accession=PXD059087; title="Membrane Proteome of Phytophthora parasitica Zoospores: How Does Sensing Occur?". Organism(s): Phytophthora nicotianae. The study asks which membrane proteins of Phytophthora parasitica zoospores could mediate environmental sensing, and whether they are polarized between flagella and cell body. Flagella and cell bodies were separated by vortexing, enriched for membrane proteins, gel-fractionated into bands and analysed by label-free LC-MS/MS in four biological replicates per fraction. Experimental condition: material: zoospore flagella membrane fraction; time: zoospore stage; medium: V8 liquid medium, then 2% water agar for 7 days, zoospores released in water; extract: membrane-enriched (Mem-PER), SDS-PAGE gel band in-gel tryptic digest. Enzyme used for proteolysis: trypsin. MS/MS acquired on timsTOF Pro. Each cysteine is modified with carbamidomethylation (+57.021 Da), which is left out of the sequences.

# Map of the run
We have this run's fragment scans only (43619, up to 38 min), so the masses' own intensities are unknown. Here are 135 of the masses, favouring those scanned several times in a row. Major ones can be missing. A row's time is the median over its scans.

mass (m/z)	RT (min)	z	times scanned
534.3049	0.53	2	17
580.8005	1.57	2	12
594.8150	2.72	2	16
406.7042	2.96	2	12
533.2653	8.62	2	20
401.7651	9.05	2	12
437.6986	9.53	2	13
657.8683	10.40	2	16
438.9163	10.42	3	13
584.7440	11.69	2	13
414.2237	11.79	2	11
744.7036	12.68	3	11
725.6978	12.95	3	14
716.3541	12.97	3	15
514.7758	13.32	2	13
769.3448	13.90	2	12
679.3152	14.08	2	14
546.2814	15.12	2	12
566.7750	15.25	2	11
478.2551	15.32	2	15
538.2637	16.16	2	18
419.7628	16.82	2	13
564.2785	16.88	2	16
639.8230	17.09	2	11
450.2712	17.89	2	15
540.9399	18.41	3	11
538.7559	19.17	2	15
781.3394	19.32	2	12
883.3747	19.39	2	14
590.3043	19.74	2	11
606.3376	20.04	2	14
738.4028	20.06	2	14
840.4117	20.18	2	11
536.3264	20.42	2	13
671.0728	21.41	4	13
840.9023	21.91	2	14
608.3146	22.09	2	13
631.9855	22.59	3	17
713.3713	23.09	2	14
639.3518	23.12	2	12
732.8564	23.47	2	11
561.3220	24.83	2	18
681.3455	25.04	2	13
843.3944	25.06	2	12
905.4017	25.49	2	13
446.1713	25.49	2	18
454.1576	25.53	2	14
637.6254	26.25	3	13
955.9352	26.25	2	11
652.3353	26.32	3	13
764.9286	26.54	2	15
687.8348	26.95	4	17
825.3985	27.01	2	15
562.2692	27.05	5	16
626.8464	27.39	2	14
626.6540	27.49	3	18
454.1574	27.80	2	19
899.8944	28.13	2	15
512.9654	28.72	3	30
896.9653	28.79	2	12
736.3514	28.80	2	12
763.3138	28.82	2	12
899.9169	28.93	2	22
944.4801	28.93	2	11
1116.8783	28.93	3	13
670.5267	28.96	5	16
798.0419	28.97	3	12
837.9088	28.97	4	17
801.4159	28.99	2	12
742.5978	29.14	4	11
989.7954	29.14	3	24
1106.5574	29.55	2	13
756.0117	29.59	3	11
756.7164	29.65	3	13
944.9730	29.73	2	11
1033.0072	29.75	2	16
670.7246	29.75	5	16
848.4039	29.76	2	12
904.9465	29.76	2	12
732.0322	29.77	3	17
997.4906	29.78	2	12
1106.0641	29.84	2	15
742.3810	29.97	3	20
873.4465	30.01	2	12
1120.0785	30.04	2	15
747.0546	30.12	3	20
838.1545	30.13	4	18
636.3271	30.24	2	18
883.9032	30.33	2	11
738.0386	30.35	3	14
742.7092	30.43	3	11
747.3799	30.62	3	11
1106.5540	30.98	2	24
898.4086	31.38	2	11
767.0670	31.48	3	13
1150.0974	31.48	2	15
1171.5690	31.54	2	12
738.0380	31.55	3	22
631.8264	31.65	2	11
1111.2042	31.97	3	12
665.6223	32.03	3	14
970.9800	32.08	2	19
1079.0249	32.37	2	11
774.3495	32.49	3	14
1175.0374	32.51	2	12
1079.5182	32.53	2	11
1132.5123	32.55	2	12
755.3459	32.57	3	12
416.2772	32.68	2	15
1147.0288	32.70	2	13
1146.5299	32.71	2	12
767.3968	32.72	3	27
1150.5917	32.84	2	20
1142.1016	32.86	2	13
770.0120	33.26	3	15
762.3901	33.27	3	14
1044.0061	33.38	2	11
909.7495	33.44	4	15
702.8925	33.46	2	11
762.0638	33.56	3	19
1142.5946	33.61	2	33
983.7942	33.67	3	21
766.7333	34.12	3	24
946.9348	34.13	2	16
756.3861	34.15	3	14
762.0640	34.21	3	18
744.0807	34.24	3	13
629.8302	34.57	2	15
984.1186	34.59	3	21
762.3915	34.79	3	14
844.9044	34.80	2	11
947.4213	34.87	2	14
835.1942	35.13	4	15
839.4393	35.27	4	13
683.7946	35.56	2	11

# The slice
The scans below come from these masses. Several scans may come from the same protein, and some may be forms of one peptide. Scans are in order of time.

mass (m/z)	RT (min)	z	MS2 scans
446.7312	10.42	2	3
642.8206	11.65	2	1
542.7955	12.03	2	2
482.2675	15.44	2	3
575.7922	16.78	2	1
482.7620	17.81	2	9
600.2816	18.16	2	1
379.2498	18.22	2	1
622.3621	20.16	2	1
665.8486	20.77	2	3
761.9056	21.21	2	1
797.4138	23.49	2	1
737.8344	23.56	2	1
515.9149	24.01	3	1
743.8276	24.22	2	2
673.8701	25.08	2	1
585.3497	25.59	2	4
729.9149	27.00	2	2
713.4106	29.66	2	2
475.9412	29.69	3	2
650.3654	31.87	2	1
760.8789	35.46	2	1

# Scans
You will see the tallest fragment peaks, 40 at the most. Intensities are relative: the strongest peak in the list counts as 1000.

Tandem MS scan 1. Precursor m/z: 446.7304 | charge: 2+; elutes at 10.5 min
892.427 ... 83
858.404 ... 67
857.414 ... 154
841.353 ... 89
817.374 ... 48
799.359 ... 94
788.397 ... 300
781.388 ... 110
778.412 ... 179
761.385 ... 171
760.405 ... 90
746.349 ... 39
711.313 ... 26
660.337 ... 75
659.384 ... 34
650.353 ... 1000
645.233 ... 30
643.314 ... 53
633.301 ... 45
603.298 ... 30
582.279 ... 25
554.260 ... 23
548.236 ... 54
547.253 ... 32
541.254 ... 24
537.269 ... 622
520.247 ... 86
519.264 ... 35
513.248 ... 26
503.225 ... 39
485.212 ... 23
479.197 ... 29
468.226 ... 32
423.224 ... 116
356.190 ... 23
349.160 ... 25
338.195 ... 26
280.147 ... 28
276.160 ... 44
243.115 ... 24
Suggested sequence: NQINFEK [99%]
Peak assignments: 276.160 is y2; 423.224 is y3; 537.269 is y4; 650.353 is y5; 778.412 is y6; 356.190 is b3; 746.349 is b6; 520.247 is y4-NH3; 760.405 is y6-H2O; 761.385 is y6-NH3

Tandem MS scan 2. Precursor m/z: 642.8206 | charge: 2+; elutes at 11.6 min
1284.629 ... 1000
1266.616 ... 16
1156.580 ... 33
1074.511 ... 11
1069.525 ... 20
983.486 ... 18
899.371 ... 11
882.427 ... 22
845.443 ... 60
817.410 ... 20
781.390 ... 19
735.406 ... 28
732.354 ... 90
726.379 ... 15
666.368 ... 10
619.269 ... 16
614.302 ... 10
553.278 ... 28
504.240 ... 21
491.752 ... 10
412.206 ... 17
Suggested sequence: GASSHLLDEAER [90%]
Peak assignments: 504.240 is y4; 619.269 is y5; 732.354 is y6; 845.443 is y7; 491.752 is y8^2+; 1069.525 is y9; 1156.580 is y10; 614.302 is y11^2+; 553.278 is b6; 666.368 is b7; 781.390 is b8; 1284.629 is precursor

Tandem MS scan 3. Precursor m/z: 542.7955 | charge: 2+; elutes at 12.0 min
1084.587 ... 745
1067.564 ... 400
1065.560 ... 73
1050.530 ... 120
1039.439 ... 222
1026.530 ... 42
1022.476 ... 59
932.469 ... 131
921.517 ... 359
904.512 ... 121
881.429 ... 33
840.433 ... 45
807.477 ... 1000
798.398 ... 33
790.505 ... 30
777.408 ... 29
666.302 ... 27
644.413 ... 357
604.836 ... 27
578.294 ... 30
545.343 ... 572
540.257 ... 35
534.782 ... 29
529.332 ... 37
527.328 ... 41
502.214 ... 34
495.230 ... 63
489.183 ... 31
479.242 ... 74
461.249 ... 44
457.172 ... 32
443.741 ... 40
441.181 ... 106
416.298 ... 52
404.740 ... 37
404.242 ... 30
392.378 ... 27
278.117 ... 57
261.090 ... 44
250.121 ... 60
Suggested sequence: YNYVELKR [99%]
Peak assignments: 416.298 is y3; 545.343 is y4; 644.413 is y5; 807.477 is y6; 404.242 is y6^2+; 921.517 is y7; 278.117 is b2; 441.181 is b3; 540.257 is b4; 527.328 is y4-H2O; 261.090 is b2-NH3; 250.121 is a2; 1084.587 is precursor

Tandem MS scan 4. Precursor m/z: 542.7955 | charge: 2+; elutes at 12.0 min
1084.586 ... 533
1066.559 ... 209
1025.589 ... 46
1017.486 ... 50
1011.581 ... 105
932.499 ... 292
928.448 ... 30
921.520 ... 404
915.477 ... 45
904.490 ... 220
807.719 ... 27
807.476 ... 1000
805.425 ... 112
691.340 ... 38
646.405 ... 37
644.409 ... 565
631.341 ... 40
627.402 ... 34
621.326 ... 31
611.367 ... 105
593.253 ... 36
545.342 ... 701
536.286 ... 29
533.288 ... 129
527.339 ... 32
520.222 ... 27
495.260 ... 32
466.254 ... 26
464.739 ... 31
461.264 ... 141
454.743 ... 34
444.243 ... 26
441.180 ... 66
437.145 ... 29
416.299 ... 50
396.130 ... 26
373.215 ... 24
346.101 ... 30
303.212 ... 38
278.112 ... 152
The same precursor as scan 3 and at about the same time. Shared peaks include that scan's b2, b3, y3, y4, y5, y6 and y7.
Suggested sequence: YNYVELKR [99%]
Peak assignments: 303.212 is y2; 416.299 is y3; 545.342 is y4; 644.409 is y5; 807.476 is y6; 921.520 is y7; 461.264 is y7^2+; 278.112 is b2; 441.180 is b3; 527.339 is y4-H2O; 904.490 is y7-NH3; 1084.586 is precursor

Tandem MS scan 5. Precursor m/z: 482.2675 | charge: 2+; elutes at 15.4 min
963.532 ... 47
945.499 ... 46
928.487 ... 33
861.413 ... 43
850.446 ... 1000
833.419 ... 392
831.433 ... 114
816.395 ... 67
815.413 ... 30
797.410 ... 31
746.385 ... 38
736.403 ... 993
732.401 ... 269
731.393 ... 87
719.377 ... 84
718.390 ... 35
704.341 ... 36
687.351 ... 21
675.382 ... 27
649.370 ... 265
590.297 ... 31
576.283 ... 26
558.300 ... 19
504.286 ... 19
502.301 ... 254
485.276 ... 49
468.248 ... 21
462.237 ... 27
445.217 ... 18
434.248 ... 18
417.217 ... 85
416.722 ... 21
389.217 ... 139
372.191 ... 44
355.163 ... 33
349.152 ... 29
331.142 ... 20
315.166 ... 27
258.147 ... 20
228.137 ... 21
Suggested sequence: INSFLNQK [99%]
Peak assignments: 389.217 is y3; 502.301 is y4; 649.370 is y5; 736.403 is y6; 850.446 is y7; 228.137 is b2; 315.166 is b3; 462.237 is b4; 258.147 is y2-NH3; 372.191 is y3-NH3; 485.276 is y4-NH3; 718.390 is y6-H2O; 719.377 is y6-NH3; 833.419 is y7-NH3; 416.722 is y7-H2O^2+; 417.217 is y7-NH3^2+; 558.300 is b5-NH3; 963.532 is precursor; 331.142 is int. NSF-H2O; 349.152 is int. NSF

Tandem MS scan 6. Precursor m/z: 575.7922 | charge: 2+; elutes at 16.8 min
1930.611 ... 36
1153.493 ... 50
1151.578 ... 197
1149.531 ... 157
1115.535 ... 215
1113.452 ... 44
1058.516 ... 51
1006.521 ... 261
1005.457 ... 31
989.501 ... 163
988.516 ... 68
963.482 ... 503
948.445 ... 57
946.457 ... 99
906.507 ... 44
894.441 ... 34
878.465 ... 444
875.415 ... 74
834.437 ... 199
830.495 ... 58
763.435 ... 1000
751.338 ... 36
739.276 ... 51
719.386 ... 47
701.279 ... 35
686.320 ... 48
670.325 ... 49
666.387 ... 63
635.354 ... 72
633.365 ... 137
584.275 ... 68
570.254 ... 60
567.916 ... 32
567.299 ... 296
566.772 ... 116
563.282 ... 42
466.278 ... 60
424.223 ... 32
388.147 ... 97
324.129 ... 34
Suggested sequence: GSQDPVTTFAK [99%]
Peak assignments: 666.387 is y6; 763.435 is y7; 878.465 is y8; 1006.521 is y9; 388.147 is b4; 584.275 is b6; 988.516 is y9-H2O; 989.501 is y9-NH3

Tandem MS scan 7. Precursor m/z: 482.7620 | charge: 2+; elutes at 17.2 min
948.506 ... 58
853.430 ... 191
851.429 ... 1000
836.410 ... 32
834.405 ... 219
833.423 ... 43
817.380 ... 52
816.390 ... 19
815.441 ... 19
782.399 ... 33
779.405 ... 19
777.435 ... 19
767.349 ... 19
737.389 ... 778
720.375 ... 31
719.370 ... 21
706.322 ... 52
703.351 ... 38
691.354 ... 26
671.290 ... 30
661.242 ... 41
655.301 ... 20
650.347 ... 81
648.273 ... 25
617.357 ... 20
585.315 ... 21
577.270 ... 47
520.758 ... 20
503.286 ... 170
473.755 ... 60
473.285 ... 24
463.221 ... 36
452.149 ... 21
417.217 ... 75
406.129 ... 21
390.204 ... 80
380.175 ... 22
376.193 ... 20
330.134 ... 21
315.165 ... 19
Against scan 5, the neutral mass is about 0.99 Da heavier. Recurring here: scan 5's b3. Moved by the same mass: scan 5's y3 to 390.204, y4 to 503.286, y5 to 650.347, y6 to 737.389, y7 to 851.429.
Suggested sequence: INSFLNQ(+0.98)K [75%]; alternatively INSFLN(+0.98)QK [20%]
Peak assignments (top candidate): 390.204 is y3; 503.286 is y4; 650.347 is y5; 737.389 is y6; 851.429 is y7; 315.165 is b3; 719.370 is y6-H2O; 833.423 is y7-H2O; 834.405 is y7-NH3; 417.217 is y7-H2O^2+; 473.755 is precursor-H2O^2+

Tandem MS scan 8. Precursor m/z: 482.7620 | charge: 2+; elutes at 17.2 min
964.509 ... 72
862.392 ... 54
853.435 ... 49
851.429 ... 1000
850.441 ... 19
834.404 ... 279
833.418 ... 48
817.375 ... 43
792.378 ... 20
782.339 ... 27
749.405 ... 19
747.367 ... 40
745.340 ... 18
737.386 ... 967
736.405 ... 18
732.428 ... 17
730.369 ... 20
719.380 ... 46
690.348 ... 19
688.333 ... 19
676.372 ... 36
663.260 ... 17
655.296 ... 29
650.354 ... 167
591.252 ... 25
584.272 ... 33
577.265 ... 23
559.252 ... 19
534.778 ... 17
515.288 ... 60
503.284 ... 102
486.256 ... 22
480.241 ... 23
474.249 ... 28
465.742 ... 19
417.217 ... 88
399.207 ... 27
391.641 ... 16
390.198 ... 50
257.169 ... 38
Compared with scan 5, this peptide measures about 0.99 Da heavier. Shifted by that mass: that scan's y3 to 390.198, y4 to 503.284, y5 to 650.354, y6 to 737.386, y7 to 851.429.
Suggested sequence: INSFLNQ(+0.98)K [55%]; alternatively INSFLN(+0.98)QK [45%]
Peak assignments (top candidate): 390.198 is y3; 503.284 is y4; 650.354 is y5; 737.386 is y6; 851.429 is y7; 486.256 is y4-NH3; 719.380 is y6-H2O; 833.418 is y7-H2O; 834.404 is y7-NH3; 417.217 is y7-H2O^2+; 474.249 is precursor-NH3^2+; 964.509 is precursor

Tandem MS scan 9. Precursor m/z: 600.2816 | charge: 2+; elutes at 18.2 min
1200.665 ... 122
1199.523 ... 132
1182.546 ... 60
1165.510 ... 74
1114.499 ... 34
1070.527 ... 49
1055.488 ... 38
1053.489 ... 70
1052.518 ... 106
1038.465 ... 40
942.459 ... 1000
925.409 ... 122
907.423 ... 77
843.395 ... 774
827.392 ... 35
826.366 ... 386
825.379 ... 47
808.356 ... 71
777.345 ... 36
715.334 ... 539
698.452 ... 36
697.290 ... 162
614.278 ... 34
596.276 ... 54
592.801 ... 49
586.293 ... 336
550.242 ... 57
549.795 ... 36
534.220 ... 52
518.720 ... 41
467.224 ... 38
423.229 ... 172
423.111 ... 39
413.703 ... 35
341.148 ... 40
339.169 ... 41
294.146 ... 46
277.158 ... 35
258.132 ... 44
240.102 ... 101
Suggested sequence: EQVQEYFEK [99%]
Peak assignments: 423.229 is y3; 586.293 is y4; 715.334 is y5; 843.395 is y6; 942.459 is y7; 1070.527 is y8; 614.278 is b5; 777.345 is b6; 825.379 is y6-H2O; 826.366 is y6-NH3; 1052.518 is y8-H2O; 1053.489 is y8-NH3; 240.102 is b2-H2O; 339.169 is b3-H2O; 467.224 is b4-H2O; 596.276 is b5-H2O

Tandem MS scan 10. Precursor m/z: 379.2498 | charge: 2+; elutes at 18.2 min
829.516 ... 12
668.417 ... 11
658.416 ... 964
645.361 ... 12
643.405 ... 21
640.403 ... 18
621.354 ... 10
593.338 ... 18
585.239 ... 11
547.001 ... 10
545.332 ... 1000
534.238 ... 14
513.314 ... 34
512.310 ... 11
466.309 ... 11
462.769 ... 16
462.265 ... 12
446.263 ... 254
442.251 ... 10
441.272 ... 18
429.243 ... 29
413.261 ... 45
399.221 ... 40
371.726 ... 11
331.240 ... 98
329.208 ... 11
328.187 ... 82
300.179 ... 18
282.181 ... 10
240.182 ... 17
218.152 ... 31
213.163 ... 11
Suggested sequence: VLVDIAK [90%]
Peak assignments: 218.152 is y2; 331.240 is y3; 446.263 is y4; 545.332 is y5; 658.416 is y6; 213.163 is b2; 429.243 is y4-NH3; 640.403 is y6-H2O; 328.187 is int. LVD; 441.272 is int. LVDI

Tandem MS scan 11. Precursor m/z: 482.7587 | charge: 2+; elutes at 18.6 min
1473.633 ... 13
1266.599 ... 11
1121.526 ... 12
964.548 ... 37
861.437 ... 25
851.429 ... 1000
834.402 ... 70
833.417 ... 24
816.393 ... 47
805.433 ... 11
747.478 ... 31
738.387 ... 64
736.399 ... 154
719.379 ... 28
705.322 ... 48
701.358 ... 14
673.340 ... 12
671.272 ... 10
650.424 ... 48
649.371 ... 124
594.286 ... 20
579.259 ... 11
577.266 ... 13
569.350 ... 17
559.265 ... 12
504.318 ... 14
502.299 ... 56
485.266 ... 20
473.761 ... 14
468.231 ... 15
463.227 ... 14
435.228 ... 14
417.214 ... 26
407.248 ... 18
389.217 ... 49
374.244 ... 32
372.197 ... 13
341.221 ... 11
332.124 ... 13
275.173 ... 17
Compared with scan 5, this peptide measures about 0.98 Da heavier. Shared peaks include scan 5's y3, y4, y5 and y6. Shifted by that mass: scan 5's b4 to 463.227, y7 to 851.429.
Suggested sequence: IN(+0.98)SFLNQK [99%]
Peak assignments: 275.173 is y2; 389.217 is y3; 502.299 is y4; 649.371 is y5; 736.399 is y6; 851.429 is y7; 463.227 is b4; 719.379 is y6-NH3; 833.417 is y7-H2O; 834.402 is y7-NH3; 417.214 is y7-H2O^2+; 435.228 is a4; 473.761 is precursor-H2O^2+

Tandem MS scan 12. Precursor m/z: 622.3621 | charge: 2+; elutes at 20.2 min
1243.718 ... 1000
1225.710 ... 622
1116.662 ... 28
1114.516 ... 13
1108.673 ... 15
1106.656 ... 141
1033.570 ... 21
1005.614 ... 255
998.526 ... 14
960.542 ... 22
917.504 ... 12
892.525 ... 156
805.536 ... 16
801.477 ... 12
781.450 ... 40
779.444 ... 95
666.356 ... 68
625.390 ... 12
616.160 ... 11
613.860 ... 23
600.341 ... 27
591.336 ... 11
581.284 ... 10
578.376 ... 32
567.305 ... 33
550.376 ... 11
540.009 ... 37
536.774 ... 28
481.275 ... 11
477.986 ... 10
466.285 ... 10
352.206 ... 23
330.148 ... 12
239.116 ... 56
Suggested sequence: HTIILVQYTR [99%]
Peak assignments: 666.356 is y5; 779.444 is y6; 892.525 is y7; 1005.614 is y8; 1106.656 is y9; 239.116 is b2; 578.376 is b5; 550.376 is a5; 613.860 is precursor-NH3^2+; 1243.718 is precursor

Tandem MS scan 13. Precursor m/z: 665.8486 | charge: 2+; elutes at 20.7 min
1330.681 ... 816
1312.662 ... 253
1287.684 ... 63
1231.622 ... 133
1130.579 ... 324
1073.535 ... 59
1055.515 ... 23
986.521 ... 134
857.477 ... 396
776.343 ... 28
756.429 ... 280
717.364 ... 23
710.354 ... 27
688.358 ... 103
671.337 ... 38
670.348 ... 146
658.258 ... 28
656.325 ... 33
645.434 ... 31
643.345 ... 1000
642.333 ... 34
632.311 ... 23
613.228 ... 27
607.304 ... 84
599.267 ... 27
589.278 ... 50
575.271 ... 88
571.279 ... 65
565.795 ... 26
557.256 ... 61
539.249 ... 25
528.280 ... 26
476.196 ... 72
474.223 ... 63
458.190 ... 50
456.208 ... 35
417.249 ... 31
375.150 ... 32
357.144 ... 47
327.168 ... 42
Suggested sequence: VTGSETIPEELR [99%]
Peak assignments: 417.249 is y3; 643.345 is y5; 756.429 is y6; 857.477 is y7; 986.521 is y8; 1130.579 is y10; 565.795 is y10^2+; 1231.622 is y11; 474.223 is b5; 575.271 is b6; 688.358 is b7; 528.280 is y4-H2O; 607.304 is y11-H2O^2+; 327.168 is b4-H2O; 456.208 is b5-H2O; 557.256 is b6-H2O; 670.348 is b7-H2O

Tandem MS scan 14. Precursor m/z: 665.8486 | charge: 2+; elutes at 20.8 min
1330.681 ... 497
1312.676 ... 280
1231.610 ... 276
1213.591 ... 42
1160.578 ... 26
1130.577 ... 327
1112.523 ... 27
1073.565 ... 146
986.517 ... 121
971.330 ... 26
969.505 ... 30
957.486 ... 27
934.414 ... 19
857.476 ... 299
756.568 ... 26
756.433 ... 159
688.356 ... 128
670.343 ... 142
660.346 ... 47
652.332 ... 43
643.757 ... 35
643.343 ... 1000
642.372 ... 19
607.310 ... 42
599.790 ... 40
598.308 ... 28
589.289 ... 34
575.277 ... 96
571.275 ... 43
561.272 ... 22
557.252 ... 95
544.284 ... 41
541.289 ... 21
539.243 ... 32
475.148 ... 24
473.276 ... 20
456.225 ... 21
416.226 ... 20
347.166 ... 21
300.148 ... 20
Same precursor as scan 13 and at about the same time. Recurring here: scan 13's b6, b7, y5, y6, y7, y8, y10 and y11.
Suggested sequence: VTGSETIPEELR [99%]
Peak assignments: 643.343 is y5; 756.433 is y6; 857.476 is y7; 986.517 is y8; 1073.565 is y9; 1130.577 is y10; 1231.610 is y11; 575.277 is b6; 688.356 is b7; 969.505 is y8-NH3; 1213.591 is y11-H2O; 607.310 is y11-H2O^2+; 557.252 is b6-H2O; 670.343 is b7-H2O

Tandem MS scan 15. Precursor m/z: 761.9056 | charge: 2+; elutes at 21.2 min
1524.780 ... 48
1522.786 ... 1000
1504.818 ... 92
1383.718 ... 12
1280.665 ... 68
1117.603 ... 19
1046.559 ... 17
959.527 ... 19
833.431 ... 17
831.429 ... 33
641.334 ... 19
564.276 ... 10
Suggested sequence: EIYASKPDMVELK [90%]
Peak assignments: 831.429 is y7; 959.527 is y8; 1046.559 is y9; 1117.603 is y10; 1280.665 is y11; 564.276 is b5; 1522.786 is precursor

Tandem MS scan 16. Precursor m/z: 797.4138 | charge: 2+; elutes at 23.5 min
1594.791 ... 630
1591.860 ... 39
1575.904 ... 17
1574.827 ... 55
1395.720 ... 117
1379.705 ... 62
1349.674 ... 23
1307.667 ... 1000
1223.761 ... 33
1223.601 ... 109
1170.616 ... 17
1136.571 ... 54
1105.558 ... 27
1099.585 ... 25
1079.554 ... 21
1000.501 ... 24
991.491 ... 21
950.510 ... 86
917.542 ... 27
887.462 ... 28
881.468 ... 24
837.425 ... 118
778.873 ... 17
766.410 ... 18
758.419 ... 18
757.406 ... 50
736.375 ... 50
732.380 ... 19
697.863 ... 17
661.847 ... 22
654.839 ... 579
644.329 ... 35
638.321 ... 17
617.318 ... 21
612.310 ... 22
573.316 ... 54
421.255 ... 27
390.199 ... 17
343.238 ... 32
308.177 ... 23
Suggested sequence: TIGVSGEITYNGVQR [99%]
Peak assignments: 573.316 is y5; 736.375 is y6; 837.425 is y7; 950.510 is y8; 1079.554 is y9; 1136.571 is y10; 1223.601 is y11; 612.310 is y11^2+; 661.847 is y12^2+; 1379.705 is y13; 644.329 is b7; 757.406 is b8

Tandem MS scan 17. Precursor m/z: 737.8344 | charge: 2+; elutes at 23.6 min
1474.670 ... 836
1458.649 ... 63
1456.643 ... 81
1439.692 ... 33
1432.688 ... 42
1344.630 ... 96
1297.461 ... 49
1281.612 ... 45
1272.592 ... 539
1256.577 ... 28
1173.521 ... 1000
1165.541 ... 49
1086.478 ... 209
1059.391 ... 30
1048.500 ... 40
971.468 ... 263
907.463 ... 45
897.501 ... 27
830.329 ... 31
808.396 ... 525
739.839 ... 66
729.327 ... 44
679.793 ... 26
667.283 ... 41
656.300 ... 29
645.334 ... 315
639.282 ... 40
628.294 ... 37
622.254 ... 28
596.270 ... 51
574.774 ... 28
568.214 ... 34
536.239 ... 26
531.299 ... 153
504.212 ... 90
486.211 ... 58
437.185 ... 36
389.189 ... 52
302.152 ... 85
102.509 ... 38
Suggested sequence: MAVSDYYNDQIR [99%]
Peak assignments: 531.299 is y4; 645.334 is y5; 808.396 is y6; 971.468 is y7; 1086.478 is y8; 1173.521 is y9; 1272.592 is y10; 302.152 is b3; 389.189 is b4; 504.212 is b5; 667.283 is b6; 830.329 is b7; 1059.391 is b9; 628.294 is y5-NH3; 486.211 is b5-H2O; 639.282 is a6; 729.327 is precursor-NH3^2+; 1474.670 is precursor

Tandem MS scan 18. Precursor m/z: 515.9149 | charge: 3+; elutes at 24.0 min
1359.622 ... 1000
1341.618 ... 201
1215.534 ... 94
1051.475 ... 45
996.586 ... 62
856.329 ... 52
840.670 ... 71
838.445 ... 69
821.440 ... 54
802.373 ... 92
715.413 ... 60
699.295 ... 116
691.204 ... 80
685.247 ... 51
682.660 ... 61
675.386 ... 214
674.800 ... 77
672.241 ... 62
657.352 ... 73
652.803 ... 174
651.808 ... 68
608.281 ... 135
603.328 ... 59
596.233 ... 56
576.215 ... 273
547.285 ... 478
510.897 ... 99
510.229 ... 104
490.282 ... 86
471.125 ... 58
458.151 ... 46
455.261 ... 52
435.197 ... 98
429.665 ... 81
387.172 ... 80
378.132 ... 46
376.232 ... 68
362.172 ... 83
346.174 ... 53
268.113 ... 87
Suggested sequence: no confident match

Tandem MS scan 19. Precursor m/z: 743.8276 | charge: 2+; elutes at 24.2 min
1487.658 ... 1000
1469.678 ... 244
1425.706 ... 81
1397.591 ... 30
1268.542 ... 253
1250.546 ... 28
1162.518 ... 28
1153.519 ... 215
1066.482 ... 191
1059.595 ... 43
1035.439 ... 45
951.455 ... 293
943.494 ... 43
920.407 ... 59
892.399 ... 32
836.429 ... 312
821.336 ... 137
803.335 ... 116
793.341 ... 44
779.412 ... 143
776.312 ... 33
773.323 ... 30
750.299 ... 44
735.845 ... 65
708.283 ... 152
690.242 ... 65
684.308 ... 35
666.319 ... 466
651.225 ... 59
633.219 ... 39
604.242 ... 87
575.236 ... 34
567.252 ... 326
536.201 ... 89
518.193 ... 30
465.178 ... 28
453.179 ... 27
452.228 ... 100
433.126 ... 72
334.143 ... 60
Suggested sequence: AFDSDDGLVDYNR [99%]
Peak assignments: 452.228 is y3; 567.252 is y4; 666.319 is y5; 779.412 is y6; 836.429 is y7; 951.455 is y8; 1066.482 is y9; 1153.519 is y10; 1268.542 is y11; 334.143 is b3; 536.201 is b5; 651.225 is b6; 821.336 is b8; 920.407 is b9; 1035.439 is b10; 1250.546 is y11-H2O; 1397.591 is y12-H2O; 518.193 is b5-H2O; 633.219 is b6-H2O; 690.242 is b7-H2O; 803.335 is b8-H2O; 793.341 is a8

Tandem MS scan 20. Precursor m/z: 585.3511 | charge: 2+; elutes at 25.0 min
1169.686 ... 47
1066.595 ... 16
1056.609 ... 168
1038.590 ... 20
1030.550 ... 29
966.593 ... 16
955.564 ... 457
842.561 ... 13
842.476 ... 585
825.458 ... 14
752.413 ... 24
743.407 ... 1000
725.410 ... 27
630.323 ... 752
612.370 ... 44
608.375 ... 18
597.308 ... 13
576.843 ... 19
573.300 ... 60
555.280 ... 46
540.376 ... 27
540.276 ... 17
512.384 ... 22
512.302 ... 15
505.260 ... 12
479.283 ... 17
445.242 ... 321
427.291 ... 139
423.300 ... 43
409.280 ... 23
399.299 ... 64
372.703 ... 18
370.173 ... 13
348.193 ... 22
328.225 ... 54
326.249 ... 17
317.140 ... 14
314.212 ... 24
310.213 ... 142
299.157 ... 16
Suggested sequence: ITLVLGQPGSGK [99%]
Peak assignments: 348.193 is y4; 445.242 is y5; 573.300 is y6; 630.323 is y7; 743.407 is y8; 842.476 is y9; 955.564 is y10; 1056.609 is y11; 328.225 is b3; 427.291 is b4; 540.376 is b5; 825.458 is y9-NH3; 1038.590 is y11-H2O; 310.213 is b3-H2O; 409.280 is b4-H2O; 399.299 is a4; 512.384 is a5; 576.843 is precursor-NH3^2+; 1169.686 is precursor; 370.173 is int. QPGS

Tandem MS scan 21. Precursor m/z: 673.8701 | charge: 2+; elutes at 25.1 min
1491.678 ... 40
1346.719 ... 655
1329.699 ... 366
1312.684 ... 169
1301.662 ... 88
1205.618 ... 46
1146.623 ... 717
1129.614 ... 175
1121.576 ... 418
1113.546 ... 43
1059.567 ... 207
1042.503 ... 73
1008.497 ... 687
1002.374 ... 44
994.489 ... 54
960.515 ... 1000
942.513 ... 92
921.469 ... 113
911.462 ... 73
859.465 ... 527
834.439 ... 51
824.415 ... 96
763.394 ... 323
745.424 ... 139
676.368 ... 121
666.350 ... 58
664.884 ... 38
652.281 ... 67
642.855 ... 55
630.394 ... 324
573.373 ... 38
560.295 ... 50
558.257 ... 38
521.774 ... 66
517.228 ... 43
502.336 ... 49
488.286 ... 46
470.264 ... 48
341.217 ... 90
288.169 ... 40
Suggested sequence: SISVTNDGATILR [99%]
Peak assignments: 502.336 is y4; 573.373 is y5; 630.394 is y6; 745.424 is y7; 859.465 is y8; 960.515 is y9; 1146.623 is y11; 942.513 is y9-H2O; 470.264 is b5-H2O; 1042.503 is b11-NH3

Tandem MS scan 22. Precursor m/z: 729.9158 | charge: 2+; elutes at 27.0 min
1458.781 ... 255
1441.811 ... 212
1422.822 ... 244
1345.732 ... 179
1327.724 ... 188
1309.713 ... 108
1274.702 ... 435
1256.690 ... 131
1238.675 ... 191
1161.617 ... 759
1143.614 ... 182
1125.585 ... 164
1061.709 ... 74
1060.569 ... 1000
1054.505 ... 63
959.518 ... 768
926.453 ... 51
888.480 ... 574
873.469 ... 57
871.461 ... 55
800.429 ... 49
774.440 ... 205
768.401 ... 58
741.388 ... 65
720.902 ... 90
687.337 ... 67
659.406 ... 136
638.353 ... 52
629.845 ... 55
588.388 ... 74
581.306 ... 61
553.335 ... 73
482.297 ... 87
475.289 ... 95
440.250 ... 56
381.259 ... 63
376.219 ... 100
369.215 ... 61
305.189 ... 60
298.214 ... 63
Suggested sequence: IALTTANDALVASAK [99%]
Peak assignments: 376.219 is y4; 475.289 is y5; 659.406 is y7; 774.440 is y8; 888.480 is y9; 959.518 is y10; 1060.569 is y11; 1161.617 is y12; 581.306 is y12^2+; 1274.702 is y13; 1345.732 is y14; 298.214 is b3; 800.429 is b8; 871.461 is b9; 1143.614 is y12-H2O; 1256.690 is y13-H2O; 1327.724 is y14-H2O; 482.297 is b5-H2O; 553.335 is b6-H2O; 720.902 is precursor-H2O^2+

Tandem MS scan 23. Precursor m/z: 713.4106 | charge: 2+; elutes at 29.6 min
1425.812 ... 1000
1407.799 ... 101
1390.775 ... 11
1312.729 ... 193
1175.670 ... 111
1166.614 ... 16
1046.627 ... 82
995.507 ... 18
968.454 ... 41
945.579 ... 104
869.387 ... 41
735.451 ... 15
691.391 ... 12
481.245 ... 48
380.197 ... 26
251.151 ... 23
Suggested sequence: IHETPIFNTLLK [99%]
Peak assignments: 735.451 is y6; 945.579 is y8; 1046.627 is y9; 1175.670 is y10; 1312.729 is y11; 251.151 is b2; 380.197 is b3; 481.245 is b4; 691.391 is b6; 1166.614 is b10; 1425.812 is precursor

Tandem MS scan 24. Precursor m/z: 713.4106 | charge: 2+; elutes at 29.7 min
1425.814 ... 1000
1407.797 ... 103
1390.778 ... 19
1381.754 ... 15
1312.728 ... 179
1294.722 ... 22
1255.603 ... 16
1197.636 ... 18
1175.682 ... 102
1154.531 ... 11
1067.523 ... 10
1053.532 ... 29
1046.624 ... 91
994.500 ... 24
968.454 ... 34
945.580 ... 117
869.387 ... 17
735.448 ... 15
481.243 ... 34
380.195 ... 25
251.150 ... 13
Same precursor as scan 23 and at about the same time. Recurring here: scan 23's b2, b3, b4, y6, y8, y9, y10 and y11.
Suggested sequence: IHETPIFNTLLK [99%]
Peak assignments: 735.448 is y6; 945.580 is y8; 1046.624 is y9; 1175.682 is y10; 1312.728 is y11; 251.150 is b2; 380.195 is b3; 481.243 is b4; 1053.532 is b9; 1294.722 is y11-H2O; 1425.814 is precursor

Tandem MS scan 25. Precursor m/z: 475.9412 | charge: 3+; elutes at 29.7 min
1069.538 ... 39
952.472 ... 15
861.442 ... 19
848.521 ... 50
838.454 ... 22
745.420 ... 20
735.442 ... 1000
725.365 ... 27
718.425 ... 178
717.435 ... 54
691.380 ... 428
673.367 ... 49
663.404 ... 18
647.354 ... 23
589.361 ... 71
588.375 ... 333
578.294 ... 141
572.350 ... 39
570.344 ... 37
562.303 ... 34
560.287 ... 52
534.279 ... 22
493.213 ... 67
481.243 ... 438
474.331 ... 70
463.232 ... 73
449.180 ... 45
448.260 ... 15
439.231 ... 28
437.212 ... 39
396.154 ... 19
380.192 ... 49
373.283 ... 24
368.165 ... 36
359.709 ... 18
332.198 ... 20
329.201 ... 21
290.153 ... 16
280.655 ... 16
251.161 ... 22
Same neutral mass as scan 23, at another charge and at about the same time. Shared peaks include scan 23's b3, b4, b6 and y6.
Suggested sequence: IHETPIFNTLLK [99%]
Peak assignments: 373.283 is y3; 474.331 is y4; 588.375 is y5; 735.442 is y6; 848.521 is y7; 380.192 is b3; 481.243 is b4; 578.294 is b5; 691.380 is b6; 838.454 is b7; 717.435 is y6-H2O; 718.425 is y6-NH3; 359.709 is y6-NH3^2+; 463.232 is b4-H2O; 560.287 is b5-H2O; 673.367 is b6-H2O

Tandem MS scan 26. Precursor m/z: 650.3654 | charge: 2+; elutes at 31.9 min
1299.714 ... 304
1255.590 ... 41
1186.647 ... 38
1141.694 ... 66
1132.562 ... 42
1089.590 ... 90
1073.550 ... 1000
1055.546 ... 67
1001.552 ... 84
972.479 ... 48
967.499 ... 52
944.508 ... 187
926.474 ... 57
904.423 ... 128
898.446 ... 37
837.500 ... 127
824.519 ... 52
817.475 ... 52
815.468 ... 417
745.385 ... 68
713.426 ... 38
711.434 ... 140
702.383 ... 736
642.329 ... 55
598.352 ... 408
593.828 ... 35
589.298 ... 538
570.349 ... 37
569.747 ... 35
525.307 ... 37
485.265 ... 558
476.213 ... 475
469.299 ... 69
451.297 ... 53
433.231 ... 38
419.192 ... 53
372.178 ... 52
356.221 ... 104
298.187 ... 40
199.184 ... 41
Suggested sequence: LIEEIIIGEDR [99%]
Peak assignments: 419.192 is y3; 476.213 is y4; 589.298 is y5; 702.383 is y6; 815.468 is y7; 944.508 is y8; 1073.550 is y9; 1186.647 is y10; 593.828 is y10^2+; 356.221 is b3; 485.265 is b4; 598.352 is b5; 711.434 is b6; 824.519 is b7; 1055.546 is y9-H2O; 199.184 is a2; 372.178 is int. IEE

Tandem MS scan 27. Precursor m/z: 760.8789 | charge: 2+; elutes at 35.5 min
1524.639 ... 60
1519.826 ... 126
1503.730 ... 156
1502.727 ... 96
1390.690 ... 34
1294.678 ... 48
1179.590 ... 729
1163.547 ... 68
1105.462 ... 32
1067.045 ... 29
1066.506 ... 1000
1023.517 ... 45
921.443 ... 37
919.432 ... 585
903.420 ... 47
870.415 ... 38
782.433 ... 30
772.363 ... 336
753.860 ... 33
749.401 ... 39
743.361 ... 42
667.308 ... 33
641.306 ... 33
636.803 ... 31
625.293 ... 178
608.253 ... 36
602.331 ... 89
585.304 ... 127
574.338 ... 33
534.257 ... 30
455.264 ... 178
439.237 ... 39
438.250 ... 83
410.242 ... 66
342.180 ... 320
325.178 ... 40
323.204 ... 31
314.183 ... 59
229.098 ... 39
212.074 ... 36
Suggested sequence: NNIIFFFNNSYK [90%]
Peak assignments: 625.293 is y5; 772.363 is y6; 919.432 is y7; 1066.506 is y8; 1179.590 is y9; 342.180 is b3; 455.264 is b4; 602.331 is b5; 749.401 is b6; 585.304 is b5-NH3; 314.183 is a3; 574.338 is a5

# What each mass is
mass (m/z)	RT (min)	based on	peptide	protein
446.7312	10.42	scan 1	NQINFEK	atp8
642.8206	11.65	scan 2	GASSHLLDEAER	CCT-beta (W2LS67)
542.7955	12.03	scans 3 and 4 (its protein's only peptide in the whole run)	YNYVELKR	Uncharacterized protein (W2FL52) (rests on one peptide)
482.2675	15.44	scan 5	INSFLNQK	atp8
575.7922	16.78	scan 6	GSQDPVTTFAK	Ubiquinone biosynthesis protein COQ7 (W2IBL9)
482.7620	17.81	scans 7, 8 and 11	IN(+0.98)SFLNQK	atp8
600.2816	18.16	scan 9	EQVQEYFEK	ABC transporter domain-containing protein (W2L5M2)
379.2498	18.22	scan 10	VLVDIAK	CCT-beta (W2LS67)
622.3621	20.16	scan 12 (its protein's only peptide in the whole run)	HTIILVQYTR	Enhancer of rudimentary homolog (W2KVE2) (rests on one peptide)
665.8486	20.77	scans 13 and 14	VTGSETIPEELR	EF-hand domain-containing protein (W2JMU2)
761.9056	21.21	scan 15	EIYASKPDMVELK	Ubiquinone biosynthesis protein COQ7 (W2IBL9)
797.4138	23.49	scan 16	TIGVSGEITYNGVQR	ABC transporter domain-containing protein (W2L5M2)
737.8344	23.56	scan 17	MAVSDYYNDQIR	Ubiquinone biosynthesis protein COQ7 (W2IBL9)
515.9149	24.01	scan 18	not assigned	-
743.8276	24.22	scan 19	AFDSDDGLVDYNR	EF-hand domain-containing protein (W2JMU2)
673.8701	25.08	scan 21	SISVTNDGATILR	CCT-beta (W2LS67)
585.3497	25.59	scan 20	ITLVLGQPGSGK	ABC transporter domain-containing protein (W2L5M2)
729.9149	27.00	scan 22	IALTTANDALVASAK	CCT-beta (W2LS67)
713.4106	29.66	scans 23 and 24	IHETPIFNTLLK	atp8
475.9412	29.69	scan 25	IHETPIFNTLLK	atp8
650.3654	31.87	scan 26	LIEEIIIGEDR	CCT-beta (W2LS67)
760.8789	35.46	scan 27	NNIIFFFNNSYK	atp8

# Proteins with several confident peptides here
- Scans 1, 5, 7, 8, 11, 23, 24, 25 and 27: 4 peptides of ATP synthase F0 subunit 8 (atp8, A0A222AK33). These scans cover residues 54-72, 97-108 and 111-118 of its 130 residues.
- Scans 2, 10, 21, 22 and 26: 5 peptides of CCT-beta (L914_03002, W2LS67). These scans cover residues 73-85, 96-102, 145-159, 361-371 and 390-401 of its 544 residues.
- Scans 6, 15 and 17: 3 peptides of Ubiquinone biosynthesis protein COQ7 (L916_16303, W2IBL9). These scans cover residues 147-171 and 198-208 of its 221 residues.
- Scans 9, 16 and 20: 3 peptides of ABC transporter domain-containing protein (L917_09000, W2L5M2). These scans cover residues 103-114, 130-144 and 328-336 of its 1099 residues.
- Scans 13, 14 and 19: 2 peptides of EF-hand domain-containing protein (L916_03145, W2JMU2). These scans cover residues 1360-1371 and 1423-1435 of its 1443 residues.